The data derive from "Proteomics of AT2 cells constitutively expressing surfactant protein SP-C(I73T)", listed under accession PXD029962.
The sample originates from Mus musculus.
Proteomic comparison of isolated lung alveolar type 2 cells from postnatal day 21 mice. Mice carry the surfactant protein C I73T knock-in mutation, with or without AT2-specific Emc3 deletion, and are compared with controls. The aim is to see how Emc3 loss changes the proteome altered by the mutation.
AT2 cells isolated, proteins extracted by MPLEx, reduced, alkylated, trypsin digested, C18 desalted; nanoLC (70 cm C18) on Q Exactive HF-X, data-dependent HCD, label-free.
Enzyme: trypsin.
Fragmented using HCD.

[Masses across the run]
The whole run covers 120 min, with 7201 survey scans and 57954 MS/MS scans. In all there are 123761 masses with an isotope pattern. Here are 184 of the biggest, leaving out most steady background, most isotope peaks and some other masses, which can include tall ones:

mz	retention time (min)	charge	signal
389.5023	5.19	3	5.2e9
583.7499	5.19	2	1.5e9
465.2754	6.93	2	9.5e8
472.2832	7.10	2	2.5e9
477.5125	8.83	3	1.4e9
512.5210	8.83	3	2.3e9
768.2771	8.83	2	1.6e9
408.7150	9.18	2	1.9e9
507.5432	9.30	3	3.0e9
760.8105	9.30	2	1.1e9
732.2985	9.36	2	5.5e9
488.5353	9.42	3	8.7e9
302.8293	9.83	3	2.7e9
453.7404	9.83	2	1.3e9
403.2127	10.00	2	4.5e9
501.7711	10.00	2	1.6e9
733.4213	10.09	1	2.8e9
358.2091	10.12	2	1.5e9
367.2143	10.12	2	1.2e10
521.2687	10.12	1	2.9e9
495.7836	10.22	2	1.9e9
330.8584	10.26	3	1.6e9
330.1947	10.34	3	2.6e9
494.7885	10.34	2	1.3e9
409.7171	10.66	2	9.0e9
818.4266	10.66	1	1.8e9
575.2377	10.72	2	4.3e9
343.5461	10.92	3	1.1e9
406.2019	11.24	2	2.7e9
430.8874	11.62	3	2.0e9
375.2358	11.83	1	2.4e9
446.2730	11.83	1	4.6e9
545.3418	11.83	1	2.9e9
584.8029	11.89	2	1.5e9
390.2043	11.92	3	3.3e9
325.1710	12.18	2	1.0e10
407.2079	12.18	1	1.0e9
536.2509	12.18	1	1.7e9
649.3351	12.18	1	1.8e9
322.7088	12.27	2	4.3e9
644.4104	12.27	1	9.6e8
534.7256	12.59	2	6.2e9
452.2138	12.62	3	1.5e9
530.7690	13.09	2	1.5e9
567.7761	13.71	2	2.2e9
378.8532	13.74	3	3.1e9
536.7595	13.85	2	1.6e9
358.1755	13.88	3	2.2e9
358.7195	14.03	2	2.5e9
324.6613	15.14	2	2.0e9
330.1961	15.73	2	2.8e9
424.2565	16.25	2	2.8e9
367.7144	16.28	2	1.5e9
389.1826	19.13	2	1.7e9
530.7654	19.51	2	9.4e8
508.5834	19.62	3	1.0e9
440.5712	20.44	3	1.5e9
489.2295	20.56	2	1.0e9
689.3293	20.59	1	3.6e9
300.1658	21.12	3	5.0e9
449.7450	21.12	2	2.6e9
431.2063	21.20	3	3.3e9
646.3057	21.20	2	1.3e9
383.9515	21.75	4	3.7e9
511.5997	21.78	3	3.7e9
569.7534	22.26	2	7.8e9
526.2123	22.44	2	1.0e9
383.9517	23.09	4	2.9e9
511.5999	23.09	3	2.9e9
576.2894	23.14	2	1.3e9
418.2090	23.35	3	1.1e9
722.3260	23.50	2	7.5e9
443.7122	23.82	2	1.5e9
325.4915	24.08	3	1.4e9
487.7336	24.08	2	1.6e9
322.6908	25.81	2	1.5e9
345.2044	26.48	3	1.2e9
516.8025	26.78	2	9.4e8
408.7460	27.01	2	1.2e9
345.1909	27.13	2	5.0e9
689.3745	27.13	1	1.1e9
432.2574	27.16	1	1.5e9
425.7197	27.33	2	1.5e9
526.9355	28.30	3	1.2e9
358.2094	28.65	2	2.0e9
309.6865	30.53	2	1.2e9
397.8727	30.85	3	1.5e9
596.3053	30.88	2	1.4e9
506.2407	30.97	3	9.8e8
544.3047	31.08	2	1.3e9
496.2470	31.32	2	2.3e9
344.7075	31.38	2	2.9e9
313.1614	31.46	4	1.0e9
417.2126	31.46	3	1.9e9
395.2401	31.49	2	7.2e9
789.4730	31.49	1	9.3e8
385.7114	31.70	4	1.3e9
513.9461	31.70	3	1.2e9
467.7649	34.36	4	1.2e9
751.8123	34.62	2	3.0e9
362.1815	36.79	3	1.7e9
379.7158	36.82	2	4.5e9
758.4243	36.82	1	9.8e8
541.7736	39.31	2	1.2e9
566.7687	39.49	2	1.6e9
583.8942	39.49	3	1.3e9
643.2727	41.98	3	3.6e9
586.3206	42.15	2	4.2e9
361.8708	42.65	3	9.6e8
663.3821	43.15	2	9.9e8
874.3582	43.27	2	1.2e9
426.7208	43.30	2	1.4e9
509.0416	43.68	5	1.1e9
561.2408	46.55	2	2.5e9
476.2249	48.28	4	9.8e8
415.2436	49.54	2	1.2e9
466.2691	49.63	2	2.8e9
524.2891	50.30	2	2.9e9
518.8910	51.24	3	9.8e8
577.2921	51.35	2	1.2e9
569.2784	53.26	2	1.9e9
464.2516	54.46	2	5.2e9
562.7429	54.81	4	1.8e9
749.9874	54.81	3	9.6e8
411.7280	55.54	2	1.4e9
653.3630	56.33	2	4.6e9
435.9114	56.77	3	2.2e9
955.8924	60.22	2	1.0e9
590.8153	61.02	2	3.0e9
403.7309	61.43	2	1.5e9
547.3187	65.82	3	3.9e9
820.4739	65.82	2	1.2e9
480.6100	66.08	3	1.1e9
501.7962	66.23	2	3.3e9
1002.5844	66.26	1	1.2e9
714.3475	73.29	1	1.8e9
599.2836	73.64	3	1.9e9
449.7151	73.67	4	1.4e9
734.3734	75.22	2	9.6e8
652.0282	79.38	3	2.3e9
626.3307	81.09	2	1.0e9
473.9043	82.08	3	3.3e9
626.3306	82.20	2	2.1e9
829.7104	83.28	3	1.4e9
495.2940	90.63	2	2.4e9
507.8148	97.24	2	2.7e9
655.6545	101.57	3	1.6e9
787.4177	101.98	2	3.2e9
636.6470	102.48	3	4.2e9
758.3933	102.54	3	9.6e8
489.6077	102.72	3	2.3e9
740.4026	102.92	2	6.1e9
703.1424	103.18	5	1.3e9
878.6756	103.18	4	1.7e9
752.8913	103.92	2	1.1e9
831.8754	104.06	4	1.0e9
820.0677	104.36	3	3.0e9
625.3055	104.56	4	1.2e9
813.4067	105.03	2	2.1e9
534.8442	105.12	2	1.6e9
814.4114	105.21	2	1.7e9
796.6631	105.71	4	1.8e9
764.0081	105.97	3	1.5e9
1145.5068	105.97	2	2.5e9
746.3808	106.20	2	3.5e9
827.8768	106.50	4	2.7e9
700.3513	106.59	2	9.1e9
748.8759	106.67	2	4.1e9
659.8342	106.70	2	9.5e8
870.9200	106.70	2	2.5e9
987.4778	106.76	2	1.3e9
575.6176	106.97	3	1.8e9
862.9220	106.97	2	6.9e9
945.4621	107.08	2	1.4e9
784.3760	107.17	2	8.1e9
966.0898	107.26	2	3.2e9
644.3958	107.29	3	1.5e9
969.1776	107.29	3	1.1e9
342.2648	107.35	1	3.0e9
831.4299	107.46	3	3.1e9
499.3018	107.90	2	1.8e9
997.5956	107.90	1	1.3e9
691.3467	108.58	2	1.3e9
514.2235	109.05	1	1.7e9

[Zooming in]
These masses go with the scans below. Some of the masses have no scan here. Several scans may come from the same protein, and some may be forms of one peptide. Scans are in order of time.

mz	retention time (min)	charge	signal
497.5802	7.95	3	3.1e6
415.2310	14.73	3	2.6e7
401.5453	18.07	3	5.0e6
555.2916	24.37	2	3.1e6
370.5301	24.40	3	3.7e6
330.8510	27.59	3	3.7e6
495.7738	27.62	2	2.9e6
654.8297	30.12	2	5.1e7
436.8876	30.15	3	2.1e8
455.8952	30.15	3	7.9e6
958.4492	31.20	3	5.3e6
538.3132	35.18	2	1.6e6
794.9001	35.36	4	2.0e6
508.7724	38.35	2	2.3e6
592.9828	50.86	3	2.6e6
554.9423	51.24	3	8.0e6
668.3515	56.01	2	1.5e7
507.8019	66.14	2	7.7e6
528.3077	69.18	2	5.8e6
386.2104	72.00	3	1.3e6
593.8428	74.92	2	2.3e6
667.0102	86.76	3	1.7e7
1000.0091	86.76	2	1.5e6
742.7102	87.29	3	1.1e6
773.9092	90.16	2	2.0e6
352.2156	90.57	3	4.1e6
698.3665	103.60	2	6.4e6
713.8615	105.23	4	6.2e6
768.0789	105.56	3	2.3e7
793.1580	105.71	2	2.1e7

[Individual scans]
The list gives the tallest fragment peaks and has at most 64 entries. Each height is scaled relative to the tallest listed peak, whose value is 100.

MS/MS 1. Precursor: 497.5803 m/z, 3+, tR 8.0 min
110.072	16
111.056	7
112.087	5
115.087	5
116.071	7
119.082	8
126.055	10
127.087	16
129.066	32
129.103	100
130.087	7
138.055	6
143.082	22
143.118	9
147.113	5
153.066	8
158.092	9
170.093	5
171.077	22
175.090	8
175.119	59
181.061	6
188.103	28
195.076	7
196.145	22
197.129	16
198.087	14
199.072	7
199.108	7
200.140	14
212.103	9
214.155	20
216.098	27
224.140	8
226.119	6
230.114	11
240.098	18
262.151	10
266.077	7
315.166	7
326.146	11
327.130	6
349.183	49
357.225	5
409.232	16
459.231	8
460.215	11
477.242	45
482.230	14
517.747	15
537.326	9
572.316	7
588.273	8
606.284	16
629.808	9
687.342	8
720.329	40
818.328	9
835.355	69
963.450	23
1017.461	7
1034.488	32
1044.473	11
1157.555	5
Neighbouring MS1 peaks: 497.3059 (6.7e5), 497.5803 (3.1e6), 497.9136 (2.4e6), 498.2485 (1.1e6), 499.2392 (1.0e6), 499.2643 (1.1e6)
Leading candidate: NTQIAKDNEQSSR (confidence 0.99)
Protein: H-2 class I histocompatibility antigen, K-Q alpha chain (H2-K1, P14428)
Fragment annotation:
175.119 → y1
262.151 → y2
349.183 → y3
477.242 → y4
606.284 → y5
720.329 → y6
835.355 → y7
963.450 → y8
482.230 → y8++
1034.488 → y9
517.747 → y9++
216.098 → b2
158.092 → y1-NH3
459.231 → y4-H2O
460.215 → y4-NH3
588.273 → y5-H2O
818.328 → y7-NH3
1017.461 → y9-NH3
629.808 → y11-NH3++
198.087 → b2-H2O
199.072 → b2-NH3
326.146 → b3-H2O
327.130 → b3-NH3
188.103 → a2
200.140 → internal AK
212.103 → internal TQ-H2O
230.114 → internal TQ
315.166 → internal AKD
112.087 → immonium R-NH3

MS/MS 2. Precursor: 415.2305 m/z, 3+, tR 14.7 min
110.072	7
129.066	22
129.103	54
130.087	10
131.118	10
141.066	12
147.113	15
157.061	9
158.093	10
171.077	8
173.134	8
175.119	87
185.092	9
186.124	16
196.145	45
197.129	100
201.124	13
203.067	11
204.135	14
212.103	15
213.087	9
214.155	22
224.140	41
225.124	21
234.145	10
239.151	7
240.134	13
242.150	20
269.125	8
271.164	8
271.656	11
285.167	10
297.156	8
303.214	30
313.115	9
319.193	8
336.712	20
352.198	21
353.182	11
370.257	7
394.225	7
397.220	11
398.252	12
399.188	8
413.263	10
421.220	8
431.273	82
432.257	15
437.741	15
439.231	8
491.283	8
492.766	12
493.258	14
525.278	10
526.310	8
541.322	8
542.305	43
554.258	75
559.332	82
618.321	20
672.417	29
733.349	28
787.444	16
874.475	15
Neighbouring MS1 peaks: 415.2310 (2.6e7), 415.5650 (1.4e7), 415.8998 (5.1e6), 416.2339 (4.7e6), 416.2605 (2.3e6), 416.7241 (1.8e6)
Leading candidate: QLQSDLQQKR (confidence 0.99)
Protein: Ras GTPase-activating-like protein IQGAP1 (Iqgap1, Q9JKF1)
Fragment annotation:
175.119 → y1
303.214 → y2
431.273 → y3
559.332 → y4
672.417 → y5
336.712 → y5++
787.444 → y6
394.225 → y6++
874.475 → y7
437.741 → y7++
242.150 → b2
158.093 → y1-NH3
413.263 → y3-H2O
541.322 → y4-H2O
542.305 → y4-NH3
271.656 → y4-NH3++
492.766 → y8-H2O++
493.258 → y8-NH3++
224.140 → b2-H2O
225.124 → b2-NH3
352.198 → b3-H2O
353.182 → b3-NH3
439.231 → b4-H2O
554.258 → b5-H2O
214.155 → a2
203.067 → internal SD

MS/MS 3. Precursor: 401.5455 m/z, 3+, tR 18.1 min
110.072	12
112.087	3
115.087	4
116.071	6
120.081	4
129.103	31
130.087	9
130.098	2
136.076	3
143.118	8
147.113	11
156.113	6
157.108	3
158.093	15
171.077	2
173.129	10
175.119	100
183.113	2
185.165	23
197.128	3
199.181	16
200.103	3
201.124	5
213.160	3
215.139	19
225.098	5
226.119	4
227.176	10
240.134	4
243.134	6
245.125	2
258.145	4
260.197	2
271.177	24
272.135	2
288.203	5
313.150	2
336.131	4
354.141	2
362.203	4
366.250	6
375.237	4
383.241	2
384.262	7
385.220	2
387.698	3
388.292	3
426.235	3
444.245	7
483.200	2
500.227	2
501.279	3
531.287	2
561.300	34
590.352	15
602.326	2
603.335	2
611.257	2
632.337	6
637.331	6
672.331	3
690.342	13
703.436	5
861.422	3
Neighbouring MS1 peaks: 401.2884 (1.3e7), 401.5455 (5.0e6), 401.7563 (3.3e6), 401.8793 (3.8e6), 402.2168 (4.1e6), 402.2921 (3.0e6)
Leading candidate: VLESHFQSQK (confidence 0.99)
Protein: Unconventional myosin-Va (Myo5c, E9Q1F5)
Fragment annotation:
147.113 → y1
362.203 → y3
637.331 → y5
387.698 → y6++
861.422 → y7
213.160 → b2
129.103 → y1-H2O
130.087 → y1-NH3
258.145 → y2-NH3
185.165 → a2
110.072 → immonium H
120.081 → immonium F

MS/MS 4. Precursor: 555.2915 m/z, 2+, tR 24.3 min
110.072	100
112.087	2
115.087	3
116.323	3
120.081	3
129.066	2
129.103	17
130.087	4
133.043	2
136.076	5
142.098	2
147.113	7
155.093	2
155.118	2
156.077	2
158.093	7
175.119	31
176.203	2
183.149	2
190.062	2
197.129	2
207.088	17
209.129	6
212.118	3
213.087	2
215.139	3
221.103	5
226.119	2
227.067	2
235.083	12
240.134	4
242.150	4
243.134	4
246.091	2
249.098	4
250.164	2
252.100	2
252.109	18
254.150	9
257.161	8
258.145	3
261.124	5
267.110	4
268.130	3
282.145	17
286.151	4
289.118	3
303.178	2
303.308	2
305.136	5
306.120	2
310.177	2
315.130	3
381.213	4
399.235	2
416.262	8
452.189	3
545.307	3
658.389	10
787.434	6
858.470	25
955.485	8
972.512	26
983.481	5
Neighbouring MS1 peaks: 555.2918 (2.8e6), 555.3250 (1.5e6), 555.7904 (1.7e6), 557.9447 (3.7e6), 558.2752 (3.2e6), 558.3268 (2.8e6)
Leading candidate: HNAELELQR (confidence 0.99)
Protein: Unconventional myosin-Va (Myo5c, E9Q1F5)
Fragment annotation:
175.119 → y1
303.178 → y2
416.262 → y3
545.307 → y4
658.389 → y5
787.434 → y6
858.470 → y7
972.512 → y8
252.109 → b2
452.189 → b4
158.093 → y1-NH3
286.151 → y2-NH3
399.235 → y3-NH3
955.485 → y8-NH3
235.083 → b2-NH3
305.136 → b3-H2O
306.120 → b3-NH3
215.139 → internal EL-CO
242.150 → internal LQ
243.134 → internal EL
315.130 → internal NAE
110.072 → immonium H
112.087 → immonium R-NH3

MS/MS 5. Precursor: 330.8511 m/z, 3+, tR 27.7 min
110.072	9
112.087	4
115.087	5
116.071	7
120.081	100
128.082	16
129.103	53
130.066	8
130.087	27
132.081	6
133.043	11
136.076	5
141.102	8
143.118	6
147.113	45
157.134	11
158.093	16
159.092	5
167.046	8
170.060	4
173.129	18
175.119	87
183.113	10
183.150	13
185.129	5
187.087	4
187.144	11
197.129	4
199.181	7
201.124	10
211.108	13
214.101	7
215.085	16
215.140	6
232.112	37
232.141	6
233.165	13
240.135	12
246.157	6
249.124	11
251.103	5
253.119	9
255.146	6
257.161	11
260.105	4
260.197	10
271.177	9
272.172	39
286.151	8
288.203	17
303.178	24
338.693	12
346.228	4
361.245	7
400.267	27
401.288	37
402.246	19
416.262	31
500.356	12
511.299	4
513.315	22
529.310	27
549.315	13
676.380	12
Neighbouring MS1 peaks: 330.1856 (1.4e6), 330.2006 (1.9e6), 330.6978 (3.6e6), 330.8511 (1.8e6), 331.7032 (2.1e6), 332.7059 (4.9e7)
Leading candidate: NSLFEKPR (confidence 0.99)
Protein: Unconventional myosin-Va (Myo5c, E9Q1F5)
Fragment annotation:
175.119 → y1
272.172 → y2
400.267 → y3
529.310 → y4
676.380 → y5
338.693 → y5++
158.093 → y1-NH3
255.146 → y2-NH3
511.299 → y4-H2O
112.087 → immonium R-NH3
120.081 → immonium F

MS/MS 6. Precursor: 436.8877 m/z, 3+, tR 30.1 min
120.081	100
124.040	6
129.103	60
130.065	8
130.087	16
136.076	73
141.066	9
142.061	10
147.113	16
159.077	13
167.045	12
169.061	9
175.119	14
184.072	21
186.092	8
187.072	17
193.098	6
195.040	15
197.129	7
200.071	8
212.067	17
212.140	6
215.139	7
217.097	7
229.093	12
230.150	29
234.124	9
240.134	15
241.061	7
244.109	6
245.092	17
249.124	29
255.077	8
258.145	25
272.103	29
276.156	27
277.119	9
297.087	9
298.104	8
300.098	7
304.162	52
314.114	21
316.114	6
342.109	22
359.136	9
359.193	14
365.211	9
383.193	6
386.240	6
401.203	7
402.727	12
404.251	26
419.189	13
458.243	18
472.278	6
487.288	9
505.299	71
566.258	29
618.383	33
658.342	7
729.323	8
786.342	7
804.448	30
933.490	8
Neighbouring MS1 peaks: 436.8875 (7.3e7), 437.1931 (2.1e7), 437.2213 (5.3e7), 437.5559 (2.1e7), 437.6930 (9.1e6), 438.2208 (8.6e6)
Leading candidate: NNFEGEITKEK (confidence 0.99)
Protein: Protein disulfide-isomerase (P4hb, P09103)
Fragment annotation:
147.113 → y1
276.156 → y2
404.251 → y3
505.299 → y4
618.383 → y5
804.448 → y7
402.727 → y7++
933.490 → y8
229.093 → b2
129.103 → y1-H2O
130.087 → y1-NH3
258.145 → y2-H2O
386.240 → y3-H2O
487.288 → y4-H2O
365.211 → y6-H2O++
458.243 → y8-H2O++
212.067 → b2-NH3
359.136 → b3-NH3
786.342 → b7-H2O
298.104 → internal EGE-H2O
316.114 → internal EGE
359.193 → internal TKE
401.203 → internal GEIT
472.278 → internal EITK
120.081 → immonium F

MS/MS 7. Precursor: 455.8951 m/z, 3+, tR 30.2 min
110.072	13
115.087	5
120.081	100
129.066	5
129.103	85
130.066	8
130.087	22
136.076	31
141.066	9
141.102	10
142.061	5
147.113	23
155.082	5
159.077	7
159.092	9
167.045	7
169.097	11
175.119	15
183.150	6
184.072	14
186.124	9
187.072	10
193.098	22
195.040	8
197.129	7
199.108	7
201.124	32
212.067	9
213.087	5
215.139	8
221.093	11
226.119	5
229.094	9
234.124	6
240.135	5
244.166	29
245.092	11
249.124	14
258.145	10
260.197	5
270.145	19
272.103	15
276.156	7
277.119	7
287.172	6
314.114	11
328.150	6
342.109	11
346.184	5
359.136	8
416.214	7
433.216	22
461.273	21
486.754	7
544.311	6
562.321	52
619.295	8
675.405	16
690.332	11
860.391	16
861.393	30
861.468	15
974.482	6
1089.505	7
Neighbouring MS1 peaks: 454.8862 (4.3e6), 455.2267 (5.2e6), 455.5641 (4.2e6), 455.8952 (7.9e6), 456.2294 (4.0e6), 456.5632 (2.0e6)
Against scan 6, the neutral mass is about 57.02 Da heavier. Recurring here: scan 6's b2, y1 and y2. Moved by the same mass: scan 6's y3 to 461.273, y4 to 562.321, y5 to 675.405, y7 to 861.468.
Leading candidate: NNFEGEITK[Carbamidomethyl]EK (confidence 0.75)
Protein: Protein disulfide-isomerase (P4hb, P09103), if the peptide is right
Fragment annotation:
147.113 → y1
276.156 → y2
461.273 → y3
562.321 → y4
675.405 → y5
861.468 → y7
229.094 → b2
129.103 → y1-H2O
130.087 → y1-NH3
258.145 → y2-H2O
544.311 → y4-H2O
486.754 → y8-H2O++
212.067 → b2-NH3
359.136 → b3-NH3
416.214 → internal TK[Carbamidomethyl]E
120.081 → immonium F

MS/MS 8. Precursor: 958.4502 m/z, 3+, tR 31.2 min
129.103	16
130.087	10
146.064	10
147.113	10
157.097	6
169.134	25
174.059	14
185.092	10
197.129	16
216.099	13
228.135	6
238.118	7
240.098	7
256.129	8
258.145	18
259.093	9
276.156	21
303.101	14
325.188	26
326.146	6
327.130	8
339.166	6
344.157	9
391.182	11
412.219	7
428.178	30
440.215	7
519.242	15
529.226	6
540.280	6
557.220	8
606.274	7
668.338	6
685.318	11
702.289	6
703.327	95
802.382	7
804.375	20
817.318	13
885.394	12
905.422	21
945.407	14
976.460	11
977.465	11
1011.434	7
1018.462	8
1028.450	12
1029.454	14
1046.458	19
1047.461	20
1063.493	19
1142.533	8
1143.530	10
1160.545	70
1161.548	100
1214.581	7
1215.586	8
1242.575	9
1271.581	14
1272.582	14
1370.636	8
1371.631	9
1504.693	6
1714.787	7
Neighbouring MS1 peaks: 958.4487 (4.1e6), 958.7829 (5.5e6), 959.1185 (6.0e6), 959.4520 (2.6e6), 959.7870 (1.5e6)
Leading candidate: [Acetyl]-MEEGGRDKTPVQSQQPSATTPSGADEK (confidence 0.99)
Protein: 26S proteasome non-ATPase regulatory subunit 2 (Psmd2, Q8VDM4)
Fragment annotation:
147.113 → y1
276.156 → y2
391.182 → y3
519.242 → y5
606.274 → y6
703.327 → y7
804.375 → y8
905.422 → y9
976.460 → y10
1063.493 → y11
1160.545 → y12
174.059 → b1
303.101 → b2
702.289 → b6
817.318 → b7
945.407 → b8
1046.458 → b9
1242.575 → b11
1370.636 → b12
129.103 → y1-H2O
130.087 → y1-NH3
258.145 → y2-H2O
685.318 → y7-H2O
1142.533 → y12-H2O
1271.581 → y13-NH3
1028.450 → b9-H2O
146.064 → a1
1018.462 → a9
1214.581 → a11
157.097 → internal PS-CO
169.134 → internal PV-CO
185.092 → internal PS
197.129 → internal PV
216.099 → internal QS
228.135 → internal VQ
238.118 → internal PSA-H2O
256.129 → internal PSA
259.093 → internal EE
325.188 → internal PVQ
326.146 → internal QSQ-H2O
344.157 → internal QSQ
412.219 → internal PVQS
428.178 → internal PSGAD
540.280 → internal PVQSQ
557.220 → internal PSGADE
668.338 → internal PVQSQQ
977.465 → y10 iso1
1029.454 → b9-H2O iso1
1047.461 → b9 iso1
1143.530 → y12-H2O iso1
1161.548 → y12 iso1
1215.586 → a11 iso1
1272.582 → y13-NH3 iso1
1371.631 → b12 iso1

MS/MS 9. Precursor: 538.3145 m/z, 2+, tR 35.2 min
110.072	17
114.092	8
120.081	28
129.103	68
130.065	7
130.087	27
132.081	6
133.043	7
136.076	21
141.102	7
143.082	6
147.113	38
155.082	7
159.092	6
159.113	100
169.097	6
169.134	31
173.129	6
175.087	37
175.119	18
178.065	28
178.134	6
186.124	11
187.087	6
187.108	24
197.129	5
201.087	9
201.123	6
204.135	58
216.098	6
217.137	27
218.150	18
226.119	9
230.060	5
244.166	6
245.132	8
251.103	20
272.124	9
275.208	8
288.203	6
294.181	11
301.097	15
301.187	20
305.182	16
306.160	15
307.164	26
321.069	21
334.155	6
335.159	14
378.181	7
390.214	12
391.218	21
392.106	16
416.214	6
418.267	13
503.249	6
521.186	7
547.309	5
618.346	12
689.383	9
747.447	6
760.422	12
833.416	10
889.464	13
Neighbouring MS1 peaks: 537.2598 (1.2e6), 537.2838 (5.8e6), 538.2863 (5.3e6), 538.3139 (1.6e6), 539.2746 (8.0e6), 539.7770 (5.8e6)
Leading candidate: LSQMILDKK (confidence 0.90)
Protein: 26S proteasome non-ATPase regulatory subunit 11 (Psmd11, Q8BG32)
Fragment annotation:
147.113 → y1
275.208 → y2
747.447 → y6
201.123 → b2
129.103 → y1-H2O
130.087 → y1-NH3
173.129 → a2
301.187 → a3
Further peaks fit a co-eluting peptide: SVEAAAELSAK, charge 2, m/z 538.29; its peaks: b2 187.108, y2 218.150, y3 305.182, y4 418.267, y5 547.309, y6 618.346, y7 689.383, y8 760.422, y9 889.464

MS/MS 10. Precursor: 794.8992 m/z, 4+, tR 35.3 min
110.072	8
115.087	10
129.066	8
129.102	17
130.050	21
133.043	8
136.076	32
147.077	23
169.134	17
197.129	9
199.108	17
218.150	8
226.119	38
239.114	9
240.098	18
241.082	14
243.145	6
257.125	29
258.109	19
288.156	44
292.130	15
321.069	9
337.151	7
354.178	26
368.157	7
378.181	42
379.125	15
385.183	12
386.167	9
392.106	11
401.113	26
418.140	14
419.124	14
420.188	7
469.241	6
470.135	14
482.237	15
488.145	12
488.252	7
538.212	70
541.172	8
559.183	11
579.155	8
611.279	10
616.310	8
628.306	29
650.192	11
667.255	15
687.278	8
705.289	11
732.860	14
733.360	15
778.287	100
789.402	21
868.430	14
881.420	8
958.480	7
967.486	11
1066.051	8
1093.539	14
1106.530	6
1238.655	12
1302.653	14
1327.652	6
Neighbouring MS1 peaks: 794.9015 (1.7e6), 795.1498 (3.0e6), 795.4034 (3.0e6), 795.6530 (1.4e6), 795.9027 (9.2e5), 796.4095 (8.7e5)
Leading candidate: RPTEQQQPQPHHIPTSAPVYQQPQQQQ (confidence 0.90)
Protein: LIM and SH3 domain protein 1 (Lasp1, Q61792)
Fragment annotation:
147.077 → y1
628.306 → y5
868.430 → b7
1093.539 → b9
1327.652 → b11
732.860 → b12++
789.402 → b13++
967.486 → b17++
129.066 → y1-H2O
130.050 → y1-NH3
257.125 → y2-H2O
258.109 → y2-NH3
385.183 → y3-H2O
386.167 → y3-NH3
611.279 → y5-NH3
958.480 → b17-H2O++
354.178 → internal QQP
420.188 → internal YQQ
482.237 → internal QQQP
488.252 → internal PVYQ
616.310 → internal PVYQQ
110.072 → immonium H
136.076 → immonium Y
733.360 → b12++ iso1

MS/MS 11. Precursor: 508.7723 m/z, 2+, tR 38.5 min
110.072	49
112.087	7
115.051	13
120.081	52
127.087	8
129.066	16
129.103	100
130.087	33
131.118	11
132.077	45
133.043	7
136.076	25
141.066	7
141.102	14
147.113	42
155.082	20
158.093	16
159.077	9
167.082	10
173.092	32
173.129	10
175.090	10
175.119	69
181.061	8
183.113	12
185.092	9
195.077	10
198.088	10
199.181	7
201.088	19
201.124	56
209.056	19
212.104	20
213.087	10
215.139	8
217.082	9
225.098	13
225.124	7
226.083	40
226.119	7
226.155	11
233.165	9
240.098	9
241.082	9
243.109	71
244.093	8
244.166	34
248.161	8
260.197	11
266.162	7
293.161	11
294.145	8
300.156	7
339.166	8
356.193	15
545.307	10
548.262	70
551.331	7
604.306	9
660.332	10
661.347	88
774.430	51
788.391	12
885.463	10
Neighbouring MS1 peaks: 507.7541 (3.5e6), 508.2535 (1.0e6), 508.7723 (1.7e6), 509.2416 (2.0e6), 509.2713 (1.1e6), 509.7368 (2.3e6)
Leading candidate: NQIIGANMR (confidence 0.99)
Protein: Unconventional myosin-Va (Myo5c, E9Q1F5)
Fragment annotation:
175.119 → y1
548.262 → y5
661.347 → y6
774.430 → y7
243.109 → b2
356.193 → b3
158.093 → y1-NH3
885.463 → y8-NH3
225.098 → b2-H2O
226.083 → b2-NH3
339.166 → b3-NH3
112.087 → immonium R-NH3

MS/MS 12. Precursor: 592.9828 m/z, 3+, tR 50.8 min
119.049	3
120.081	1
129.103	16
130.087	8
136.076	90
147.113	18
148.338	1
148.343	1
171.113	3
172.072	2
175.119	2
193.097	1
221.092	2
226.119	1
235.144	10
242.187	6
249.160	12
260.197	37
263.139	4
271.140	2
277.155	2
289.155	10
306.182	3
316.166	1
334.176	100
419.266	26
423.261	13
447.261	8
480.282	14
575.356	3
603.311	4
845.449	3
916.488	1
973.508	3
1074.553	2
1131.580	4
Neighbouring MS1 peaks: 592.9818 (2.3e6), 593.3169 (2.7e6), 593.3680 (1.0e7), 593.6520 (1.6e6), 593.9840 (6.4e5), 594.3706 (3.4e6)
Leading candidate: VYVGNLGTGAGK[Carbamidomethyl]GELER (confidence 0.65)
Protein: Serine/arginine-rich splicing factor 7 (Srsf7, Q8BL97), if the peptide is right
Fragment annotation:
175.119 → y1
603.311 → y5
845.449 → y7
916.488 → y8
973.508 → y9
1074.553 → y10
1131.580 → y11
263.139 → b2
235.144 → a2
271.140 → internal VGN
136.076 → immonium Y

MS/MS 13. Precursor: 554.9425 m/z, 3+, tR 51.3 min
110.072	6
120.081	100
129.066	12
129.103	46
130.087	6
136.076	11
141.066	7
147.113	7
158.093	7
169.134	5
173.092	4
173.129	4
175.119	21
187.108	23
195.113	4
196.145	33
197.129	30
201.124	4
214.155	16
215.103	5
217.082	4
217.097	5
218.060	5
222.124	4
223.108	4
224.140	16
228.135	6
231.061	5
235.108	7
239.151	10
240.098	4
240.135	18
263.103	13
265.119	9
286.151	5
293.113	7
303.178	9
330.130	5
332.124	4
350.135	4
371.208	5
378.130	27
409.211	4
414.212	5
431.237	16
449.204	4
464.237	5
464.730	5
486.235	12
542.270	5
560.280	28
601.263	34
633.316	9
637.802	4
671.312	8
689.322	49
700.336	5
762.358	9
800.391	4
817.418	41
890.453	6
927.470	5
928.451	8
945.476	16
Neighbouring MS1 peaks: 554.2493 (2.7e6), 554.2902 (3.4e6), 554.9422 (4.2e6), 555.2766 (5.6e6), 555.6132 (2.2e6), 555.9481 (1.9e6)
Leading candidate: QLFDDVQKEEQQR (confidence 0.99)
Protein: Unconventional myosin-Va (Myo5c, E9Q1F5)
Fragment annotation:
175.119 → y1
303.178 → y2
431.237 → y3
560.280 → y4
689.322 → y5
817.418 → y6
409.211 → y6++
945.476 → y7
637.802 → y10++
158.093 → y1-NH3
286.151 → y2-NH3
414.212 → y3-NH3
542.270 → y4-H2O
671.312 → y5-H2O
800.391 → y6-NH3
927.470 → y7-H2O
928.451 → y7-NH3
464.237 → y7-H2O++
464.730 → y7-NH3++
224.140 → b2-H2O
371.208 → b3-H2O
486.235 → b4-H2O
601.263 → b5-H2O
700.336 → b6-H2O
214.155 → a2
187.108 → internal DV-CO
215.103 → internal DV
228.135 → internal VQ
231.061 → internal DD
235.108 → internal FD-CO
263.103 → internal FD
330.130 → internal DDV
378.130 → internal FDD
120.081 → immonium F

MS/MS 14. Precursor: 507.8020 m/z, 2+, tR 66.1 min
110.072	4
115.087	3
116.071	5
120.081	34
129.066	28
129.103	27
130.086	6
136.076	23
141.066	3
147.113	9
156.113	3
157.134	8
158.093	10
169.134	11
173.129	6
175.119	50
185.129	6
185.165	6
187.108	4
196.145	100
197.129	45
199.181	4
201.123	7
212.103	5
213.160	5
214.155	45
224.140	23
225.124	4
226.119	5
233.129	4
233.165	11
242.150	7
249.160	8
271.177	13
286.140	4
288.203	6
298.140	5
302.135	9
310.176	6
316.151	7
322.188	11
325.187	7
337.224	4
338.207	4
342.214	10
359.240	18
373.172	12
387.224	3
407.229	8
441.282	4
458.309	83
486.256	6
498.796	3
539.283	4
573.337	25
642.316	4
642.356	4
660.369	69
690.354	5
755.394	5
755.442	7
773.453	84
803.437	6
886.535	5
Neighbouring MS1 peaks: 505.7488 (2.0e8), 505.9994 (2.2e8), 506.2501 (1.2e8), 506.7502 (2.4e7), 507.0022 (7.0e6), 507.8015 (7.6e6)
Leading candidate: QILSDVAIR (confidence 0.99)
Protein: Unconventional myosin-Va (Myo5c, E9Q1F5)
Fragment annotation:
175.119 → y1
288.203 → y2
359.240 → y3
458.309 → y4
573.337 → y5
660.369 → y6
773.453 → y7
886.535 → y8
242.150 → b2
158.093 → y1-NH3
271.177 → y2-NH3
342.214 → y3-NH3
441.282 → y4-NH3
642.356 → y6-H2O
755.442 → y7-H2O
224.140 → b2-H2O
225.124 → b2-NH3
337.224 → b3-H2O
338.207 → b3-NH3
539.283 → b5-H2O
214.155 → a2
498.796 → precursor-H2O++
157.134 → internal AI-CO
173.129 → internal LS-CO
185.129 → internal AI
201.123 → internal LS
286.140 → internal DVA
298.140 → internal LSD-H2O
302.135 → internal SDV
316.151 → internal LSD
373.172 → internal SDVA

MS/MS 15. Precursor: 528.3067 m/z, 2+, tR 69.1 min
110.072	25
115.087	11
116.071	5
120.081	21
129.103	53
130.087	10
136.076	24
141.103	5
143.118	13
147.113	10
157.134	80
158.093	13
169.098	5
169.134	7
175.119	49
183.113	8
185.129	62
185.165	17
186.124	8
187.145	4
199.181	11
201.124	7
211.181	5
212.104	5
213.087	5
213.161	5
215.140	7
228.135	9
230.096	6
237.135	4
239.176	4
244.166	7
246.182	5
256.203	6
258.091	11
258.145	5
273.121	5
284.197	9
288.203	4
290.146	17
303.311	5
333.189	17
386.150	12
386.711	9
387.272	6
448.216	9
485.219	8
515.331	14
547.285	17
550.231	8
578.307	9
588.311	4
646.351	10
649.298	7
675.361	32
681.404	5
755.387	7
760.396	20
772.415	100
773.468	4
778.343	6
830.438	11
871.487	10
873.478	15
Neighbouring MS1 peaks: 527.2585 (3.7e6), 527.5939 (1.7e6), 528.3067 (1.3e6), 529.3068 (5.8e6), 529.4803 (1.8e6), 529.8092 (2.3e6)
Leading candidate: ALVPC[Carbamidomethyl]QVLR (confidence 0.99)
Protein: Isoform 2 of Androgen-induced gene 1 protein (Aig1, Q9D8B1-1) (or a close relative)
Fragment annotation:
175.119 → y1
288.203 → y2
387.272 → y3
515.331 → y4
675.361 → y5
772.415 → y6
386.711 → y6++
871.487 → y7
185.129 → b2
284.197 → b3
158.093 → y1-NH3
755.387 → y6-NH3
157.134 → a2
256.203 → a3
185.165 → internal LV-CO
213.161 → internal LV
228.135 → internal QV
230.096 → internal PC[Carbamidomethyl]-CO
258.091 → internal PC[Carbamidomethyl]
386.150 → internal PC[Carbamidomethyl]Q
485.219 → internal VPC[Carbamidomethyl]Q

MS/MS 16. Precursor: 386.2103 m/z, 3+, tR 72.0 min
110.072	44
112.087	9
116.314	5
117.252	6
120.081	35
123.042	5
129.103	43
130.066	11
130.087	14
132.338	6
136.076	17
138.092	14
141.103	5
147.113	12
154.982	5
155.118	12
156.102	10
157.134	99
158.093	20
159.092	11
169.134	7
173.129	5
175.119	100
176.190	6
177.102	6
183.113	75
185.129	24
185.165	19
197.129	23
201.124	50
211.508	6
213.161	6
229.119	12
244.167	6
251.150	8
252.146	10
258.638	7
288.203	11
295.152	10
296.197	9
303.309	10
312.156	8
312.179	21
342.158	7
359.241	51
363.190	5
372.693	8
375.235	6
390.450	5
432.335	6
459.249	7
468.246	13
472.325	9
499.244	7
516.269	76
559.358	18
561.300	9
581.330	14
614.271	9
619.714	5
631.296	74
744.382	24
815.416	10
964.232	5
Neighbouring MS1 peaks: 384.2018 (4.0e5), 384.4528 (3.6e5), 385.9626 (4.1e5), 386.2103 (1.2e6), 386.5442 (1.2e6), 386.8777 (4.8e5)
Leading candidate: EVLALDGFHR (confidence 0.99)
Protein: Protein unc-13 homolog D (Unc13d, B2RUP2)
Fragment annotation:
175.119 → y1
312.179 → y2
459.249 → y3
516.269 → y4
258.638 → y4++
631.296 → y5
744.382 → y6
372.693 → y6++
815.416 → y7
229.119 → b2
158.093 → y1-NH3
295.152 → y2-NH3
499.244 → y4-NH3
614.271 → y5-NH3
201.124 → a2
157.134 → internal LA-CO
185.129 → internal LA
185.165 → internal VL-CO
213.161 → internal VL
342.158 → internal GFH
110.072 → immonium H
112.087 → immonium R-NH3
120.081 → immonium F

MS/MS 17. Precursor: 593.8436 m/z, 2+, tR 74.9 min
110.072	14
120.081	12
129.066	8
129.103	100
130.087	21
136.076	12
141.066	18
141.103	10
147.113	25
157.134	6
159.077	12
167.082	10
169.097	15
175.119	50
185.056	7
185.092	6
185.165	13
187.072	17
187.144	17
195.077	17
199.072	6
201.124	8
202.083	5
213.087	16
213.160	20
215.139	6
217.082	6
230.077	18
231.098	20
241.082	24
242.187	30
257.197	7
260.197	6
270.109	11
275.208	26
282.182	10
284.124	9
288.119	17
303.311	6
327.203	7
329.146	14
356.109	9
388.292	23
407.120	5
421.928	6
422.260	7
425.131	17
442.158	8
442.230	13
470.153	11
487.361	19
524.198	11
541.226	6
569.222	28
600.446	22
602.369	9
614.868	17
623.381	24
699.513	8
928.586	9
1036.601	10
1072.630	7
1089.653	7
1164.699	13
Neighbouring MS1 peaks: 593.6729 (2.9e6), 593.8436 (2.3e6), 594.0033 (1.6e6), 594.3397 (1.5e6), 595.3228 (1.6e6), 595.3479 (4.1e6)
Leading candidate: EEDNVLVLKK (confidence 0.90)
Protein: Protein disulfide-isomerase (P4hb, P09103)
Fragment annotation:
147.113 → y1
275.208 → y2
388.292 → y3
487.361 → y4
600.446 → y5
699.513 → y6
928.586 → y8
129.103 → y1-H2O
130.087 → y1-NH3
257.197 → y2-H2O
241.082 → b2-H2O
356.109 → b3-H2O
470.153 → b4-H2O
569.222 → b5-H2O
231.098 → a2
327.203 → internal NVL
329.146 → internal DNV
442.230 → internal DNVL

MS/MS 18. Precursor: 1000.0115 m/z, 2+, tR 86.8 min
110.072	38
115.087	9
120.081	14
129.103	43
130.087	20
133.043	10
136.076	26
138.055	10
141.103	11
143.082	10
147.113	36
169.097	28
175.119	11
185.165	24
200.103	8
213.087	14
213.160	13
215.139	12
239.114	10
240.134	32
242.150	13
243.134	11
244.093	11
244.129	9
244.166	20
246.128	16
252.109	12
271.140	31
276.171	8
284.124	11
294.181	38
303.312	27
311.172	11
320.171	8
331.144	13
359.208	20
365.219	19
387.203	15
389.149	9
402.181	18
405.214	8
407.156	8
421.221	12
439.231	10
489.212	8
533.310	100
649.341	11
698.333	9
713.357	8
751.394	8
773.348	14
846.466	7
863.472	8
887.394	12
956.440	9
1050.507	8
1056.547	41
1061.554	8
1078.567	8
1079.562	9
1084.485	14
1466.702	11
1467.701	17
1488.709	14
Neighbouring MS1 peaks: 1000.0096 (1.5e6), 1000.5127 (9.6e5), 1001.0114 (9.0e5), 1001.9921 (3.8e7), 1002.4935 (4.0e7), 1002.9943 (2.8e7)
Leading candidate: AAQIGAHTLSGAC[Carbamidomethyl]LDPAAFK (confidence 0.90)
Protein: Electron transfer flavoprotein-ubiquinone oxidoreductase, mitochondrial (Etfdh, Q921G7)
Fragment annotation:
147.113 → y1
294.181 → y2
365.219 → y3
533.310 → y5
143.082 → b2
271.140 → b3
649.341 → b7
863.472 → b9
1078.567 → b12
1466.702 → b15
129.103 → y1-H2O
130.087 → y1-NH3
276.171 → y2-H2O
115.087 → a2
240.134 → internal PAA
242.150 → internal IGA
284.124 → internal DPA
387.203 → internal PAAF
389.149 → internal C[Carbamidomethyl]LD
402.181 → internal GAC[Carbamidomethyl]L
439.231 → internal HTLS
110.072 → immonium H
120.081 → immonium F
133.043 → immonium C(cam)
1079.562 → b12 iso1
1467.701 → b15 iso1

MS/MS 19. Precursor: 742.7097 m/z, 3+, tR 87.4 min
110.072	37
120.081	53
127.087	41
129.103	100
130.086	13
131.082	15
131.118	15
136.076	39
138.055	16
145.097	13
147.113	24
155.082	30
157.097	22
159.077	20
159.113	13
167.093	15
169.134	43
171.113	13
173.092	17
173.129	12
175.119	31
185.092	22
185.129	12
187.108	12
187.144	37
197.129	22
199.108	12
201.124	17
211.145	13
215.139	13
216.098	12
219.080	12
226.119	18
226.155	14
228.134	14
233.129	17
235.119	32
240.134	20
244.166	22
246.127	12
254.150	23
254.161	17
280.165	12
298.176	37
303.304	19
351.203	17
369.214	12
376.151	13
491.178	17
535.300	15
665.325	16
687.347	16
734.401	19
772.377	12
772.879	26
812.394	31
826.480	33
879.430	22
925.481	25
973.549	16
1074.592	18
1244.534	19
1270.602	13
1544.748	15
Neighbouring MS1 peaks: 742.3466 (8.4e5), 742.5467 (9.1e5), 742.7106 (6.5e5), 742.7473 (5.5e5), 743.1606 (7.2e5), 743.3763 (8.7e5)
Leading candidate: SAGPVTAVPYDDKIFYNSGPK (confidence 0.90)
Protein: Tudor domain-containing protein 3 (Tdrd3, Q91W18)
Fragment annotation:
147.113 → y1
244.166 → y2
665.325 → y6
812.394 → y7
925.481 → y8
772.377 → y13++
159.077 → b2
216.098 → b3
129.103 → y1-H2O
130.086 → y1-NH3
226.155 → y2-H2O
772.879 → b15-NH3++
131.082 → a2
226.119 → internal AGP
254.150 → internal GPV
280.165 → internal PVT-H2O
298.176 → internal PVT
369.214 → internal PVTA
376.151 → internal PYD
491.178 → internal PYDD
120.081 → immonium F
136.076 → immonium Y

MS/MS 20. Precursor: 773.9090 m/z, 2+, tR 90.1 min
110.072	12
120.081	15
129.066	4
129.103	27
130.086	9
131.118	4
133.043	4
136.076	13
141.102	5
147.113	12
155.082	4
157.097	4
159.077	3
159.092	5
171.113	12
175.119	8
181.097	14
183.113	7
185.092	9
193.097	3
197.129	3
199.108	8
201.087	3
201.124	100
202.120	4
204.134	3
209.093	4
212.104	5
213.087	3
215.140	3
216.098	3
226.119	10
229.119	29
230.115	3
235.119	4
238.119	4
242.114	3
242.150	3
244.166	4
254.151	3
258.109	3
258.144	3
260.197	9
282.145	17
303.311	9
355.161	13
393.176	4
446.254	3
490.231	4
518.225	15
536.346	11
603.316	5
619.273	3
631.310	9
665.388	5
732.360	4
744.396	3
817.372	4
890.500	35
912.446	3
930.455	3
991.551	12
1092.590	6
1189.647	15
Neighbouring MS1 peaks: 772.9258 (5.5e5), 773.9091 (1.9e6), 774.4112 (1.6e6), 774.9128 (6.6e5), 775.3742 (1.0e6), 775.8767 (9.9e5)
Leading candidate: DLEPTTPQEYILK (confidence 0.99)
Protein: Intraflagellar transport protein 56 (Ift56, Q8BS45)
Fragment annotation:
147.113 → y1
260.197 → y2
536.346 → y4
665.388 → y5
890.500 → y7
991.551 → y8
1092.590 → y9
1189.647 → y10
229.119 → b2
129.103 → y1-H2O
130.086 → y1-NH3
201.124 → a2
171.113 → internal PT-CO
181.097 → internal PT-H2O
199.108 → internal PT
226.119 → internal PQ
230.115 → internal QE-CO
258.109 → internal QE
355.161 → internal PQE
518.225 → internal PQEY
631.310 → internal PQEYI
744.396 → internal PQEYIL
136.076 → immonium Y

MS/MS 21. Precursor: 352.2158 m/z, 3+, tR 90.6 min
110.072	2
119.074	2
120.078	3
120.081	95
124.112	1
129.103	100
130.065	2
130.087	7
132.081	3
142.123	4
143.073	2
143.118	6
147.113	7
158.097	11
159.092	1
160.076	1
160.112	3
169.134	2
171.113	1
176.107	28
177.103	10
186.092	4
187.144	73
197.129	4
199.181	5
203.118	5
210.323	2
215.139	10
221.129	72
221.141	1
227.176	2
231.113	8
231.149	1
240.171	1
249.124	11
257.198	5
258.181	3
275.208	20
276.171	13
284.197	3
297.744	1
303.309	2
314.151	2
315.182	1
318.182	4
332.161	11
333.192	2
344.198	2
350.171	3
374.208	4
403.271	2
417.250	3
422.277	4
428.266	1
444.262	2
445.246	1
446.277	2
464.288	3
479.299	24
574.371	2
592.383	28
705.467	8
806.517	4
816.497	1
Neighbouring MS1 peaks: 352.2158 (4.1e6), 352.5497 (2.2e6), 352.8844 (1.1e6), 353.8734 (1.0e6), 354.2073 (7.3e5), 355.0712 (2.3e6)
Leading candidate: TFTLLGFKK (confidence 0.99)
Protein: Unconventional myosin-Va (Myo5c, E9Q1F5)
Fragment annotation:
147.113 → y1
275.208 → y2
422.277 → y3
479.299 → y4
592.383 → y5
705.467 → y6
806.517 → y7
249.124 → b2
350.171 → b3
129.103 → y1-H2O
130.087 → y1-NH3
257.198 → y2-H2O
258.181 → y2-NH3
231.113 → b2-H2O
332.161 → b3-H2O
445.246 → b4-H2O
221.129 → a2
143.118 → internal LG-CO
171.113 → internal LG
187.144 → internal TL-CO
197.129 → internal TL-H2O
199.181 → internal LL-CO
215.139 → internal TL
227.176 → internal LL
276.171 → internal FK
284.197 → internal LLG
318.182 → internal LGF
333.192 → internal GFK
446.277 → internal LGFK
120.081 → immonium F

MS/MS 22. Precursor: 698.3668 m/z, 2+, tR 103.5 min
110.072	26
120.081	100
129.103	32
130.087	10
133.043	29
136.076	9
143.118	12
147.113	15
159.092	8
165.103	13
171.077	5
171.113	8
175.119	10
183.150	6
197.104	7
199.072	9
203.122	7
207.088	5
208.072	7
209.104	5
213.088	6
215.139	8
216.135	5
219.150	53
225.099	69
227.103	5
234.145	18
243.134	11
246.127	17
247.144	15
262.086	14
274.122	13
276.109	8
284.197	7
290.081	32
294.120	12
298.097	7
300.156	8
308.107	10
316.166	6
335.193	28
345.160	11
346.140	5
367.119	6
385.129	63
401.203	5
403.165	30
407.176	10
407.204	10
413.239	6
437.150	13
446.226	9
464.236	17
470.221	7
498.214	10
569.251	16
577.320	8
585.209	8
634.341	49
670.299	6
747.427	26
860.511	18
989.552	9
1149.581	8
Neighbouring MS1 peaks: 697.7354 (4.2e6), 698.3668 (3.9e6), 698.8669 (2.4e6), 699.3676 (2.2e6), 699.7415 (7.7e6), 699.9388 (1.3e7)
Leading candidate: VFC[Carbamidomethyl]ELLGLETSK (confidence 0.99)
Protein: Unconventional myosin-Va (Myo5c, E9Q1F5)
Fragment annotation:
147.113 → y1
234.145 → y2
335.193 → y3
464.236 → y4
577.320 → y5
634.341 → y6
747.427 → y7
860.511 → y8
989.552 → y9
1149.581 → y10
247.144 → b2
407.176 → b3
129.103 → y1-H2O
130.087 → y1-NH3
216.135 → y2-H2O
446.226 → y4-H2O
219.150 → a2
284.197 → internal LLG
300.156 → internal GLE
401.203 → internal GLET
403.165 → internal C[Carbamidomethyl]EL
413.239 → internal ELLG
437.150 → internal FC[Carbamidomethyl]E
120.081 → immonium F
133.043 → immonium C(cam)

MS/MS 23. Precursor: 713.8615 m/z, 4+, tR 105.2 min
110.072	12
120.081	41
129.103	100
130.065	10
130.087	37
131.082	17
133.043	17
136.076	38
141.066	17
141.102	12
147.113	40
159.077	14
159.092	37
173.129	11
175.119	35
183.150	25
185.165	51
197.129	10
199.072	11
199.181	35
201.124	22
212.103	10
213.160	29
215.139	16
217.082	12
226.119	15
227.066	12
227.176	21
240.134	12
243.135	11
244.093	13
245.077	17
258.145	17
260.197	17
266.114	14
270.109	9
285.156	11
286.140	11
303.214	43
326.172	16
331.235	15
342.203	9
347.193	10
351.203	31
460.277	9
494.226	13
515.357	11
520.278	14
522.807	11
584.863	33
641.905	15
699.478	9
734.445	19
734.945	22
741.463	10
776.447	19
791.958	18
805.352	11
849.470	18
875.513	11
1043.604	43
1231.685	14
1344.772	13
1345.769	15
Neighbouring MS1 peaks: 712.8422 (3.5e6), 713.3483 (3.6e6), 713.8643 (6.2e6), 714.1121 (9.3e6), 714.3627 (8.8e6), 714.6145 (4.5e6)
Leading candidate: EGPIDLGAC[Carbamidomethyl]NQDDWITAVRPVIEKR (confidence 0.90)
Protein: Ubiquitin carboxyl-terminal hydrolase isozyme L5 (Uchl5, Q9WUP7)
Fragment annotation:
175.119 → y1
303.214 → y2
741.463 → y6
584.863 → y10++
734.445 → y12++
791.958 → y13++
849.470 → y14++
266.114 → b3-H2O
494.226 → b5-H2O
159.077 → a2
133.043 → immonium C(cam)
159.092 → immonium W
734.945 → y12++ iso1
Further peaks fit a co-eluting peptide: LVIGQNGILSTPAVSC[Carbamidomethyl]IIRK, charge 3, m/z 713.75; its peaks: y1 147.113, b2 213.160, y6 776.447, y7 875.513, y9 1043.604, y11 1231.685, y12 1344.772

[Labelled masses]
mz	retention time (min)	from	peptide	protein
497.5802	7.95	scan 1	NTQIAKDNEQSSR	H2-K1
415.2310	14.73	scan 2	QLQSDLQQKR	Iqgap1
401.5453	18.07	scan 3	VLESHFQSQK	Myo5c
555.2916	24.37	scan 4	HNAELELQR	Myo5c
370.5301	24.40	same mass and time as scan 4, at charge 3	HNAELELQR	Myo5c
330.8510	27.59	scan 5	NSLFEKPR	Myo5c
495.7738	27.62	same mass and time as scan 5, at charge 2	NSLFEKPR	Myo5c
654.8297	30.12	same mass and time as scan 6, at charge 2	NNFEGEITKEK	P4hb
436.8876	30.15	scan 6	NNFEGEITKEK	P4hb
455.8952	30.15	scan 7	NNFEGEITK[Carbamidomethyl]EK (uncertain)	P4hb, if the peptide is right
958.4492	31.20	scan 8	[Acetyl]-MEEGGRDKTPVQSQQPSATTPSGADEK	Psmd2
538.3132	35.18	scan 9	LSQMILDKK	Psmd11
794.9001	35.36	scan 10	RPTEQQQPQPHHIPTSAPVYQQPQQQQ	Lasp1
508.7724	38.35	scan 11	NQIIGANMR	Myo5c
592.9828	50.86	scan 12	VYVGNLGTGAGK[Carbamidomethyl]GELER (uncertain)	Srsf7, if the peptide is right
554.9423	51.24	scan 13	QLFDDVQKEEQQR	Myo5c
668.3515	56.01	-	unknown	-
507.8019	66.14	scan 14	QILSDVAIR	Myo5c
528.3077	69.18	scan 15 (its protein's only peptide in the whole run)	ALVPC[Carbamidomethyl]QVLR	Aig1 (or a close relative) (rests on one peptide)
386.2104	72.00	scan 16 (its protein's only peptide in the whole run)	EVLALDGFHR	Unc13d (rests on one peptide)
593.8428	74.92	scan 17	EEDNVLVLKK	P4hb
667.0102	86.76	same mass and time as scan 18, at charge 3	AAQIGAHTLSGAC[Carbamidomethyl]LDPAAFK	Etfdh
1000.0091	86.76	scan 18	AAQIGAHTLSGAC[Carbamidomethyl]LDPAAFK	Etfdh
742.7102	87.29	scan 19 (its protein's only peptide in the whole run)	SAGPVTAVPYDDKIFYNSGPK	Tdrd3 (rests on one peptide)
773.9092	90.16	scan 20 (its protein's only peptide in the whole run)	DLEPTTPQEYILK	Ift56 (rests on one peptide)
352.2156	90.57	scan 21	TFTLLGFKK	Myo5c
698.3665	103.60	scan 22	VFC[Carbamidomethyl]ELLGLETSK	Myo5c
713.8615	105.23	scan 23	EGPIDLGAC[Carbamidomethyl]NQDDWITAVRPVIEKR	Uchl5
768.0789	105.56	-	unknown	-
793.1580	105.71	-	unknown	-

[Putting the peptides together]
- Scans 3, 4, 5, 11, 13, 14, 21 and 22: 8 peptides of Unconventional myosin-Va (Myo5c, E9Q1F5). These scans cover residues 230-238, 309-317, 357-368, 533-540, 964-972, 996-1008, 1150-1159 and 1487-1495 of its 1742 residues.
- Scans 6 and 17: 2 peptides of Protein disulfide-isomerase (P4hb, P09103). These scans cover residues 24-33 and 216-226 of its 509 residues. Scan 7 may belong here too.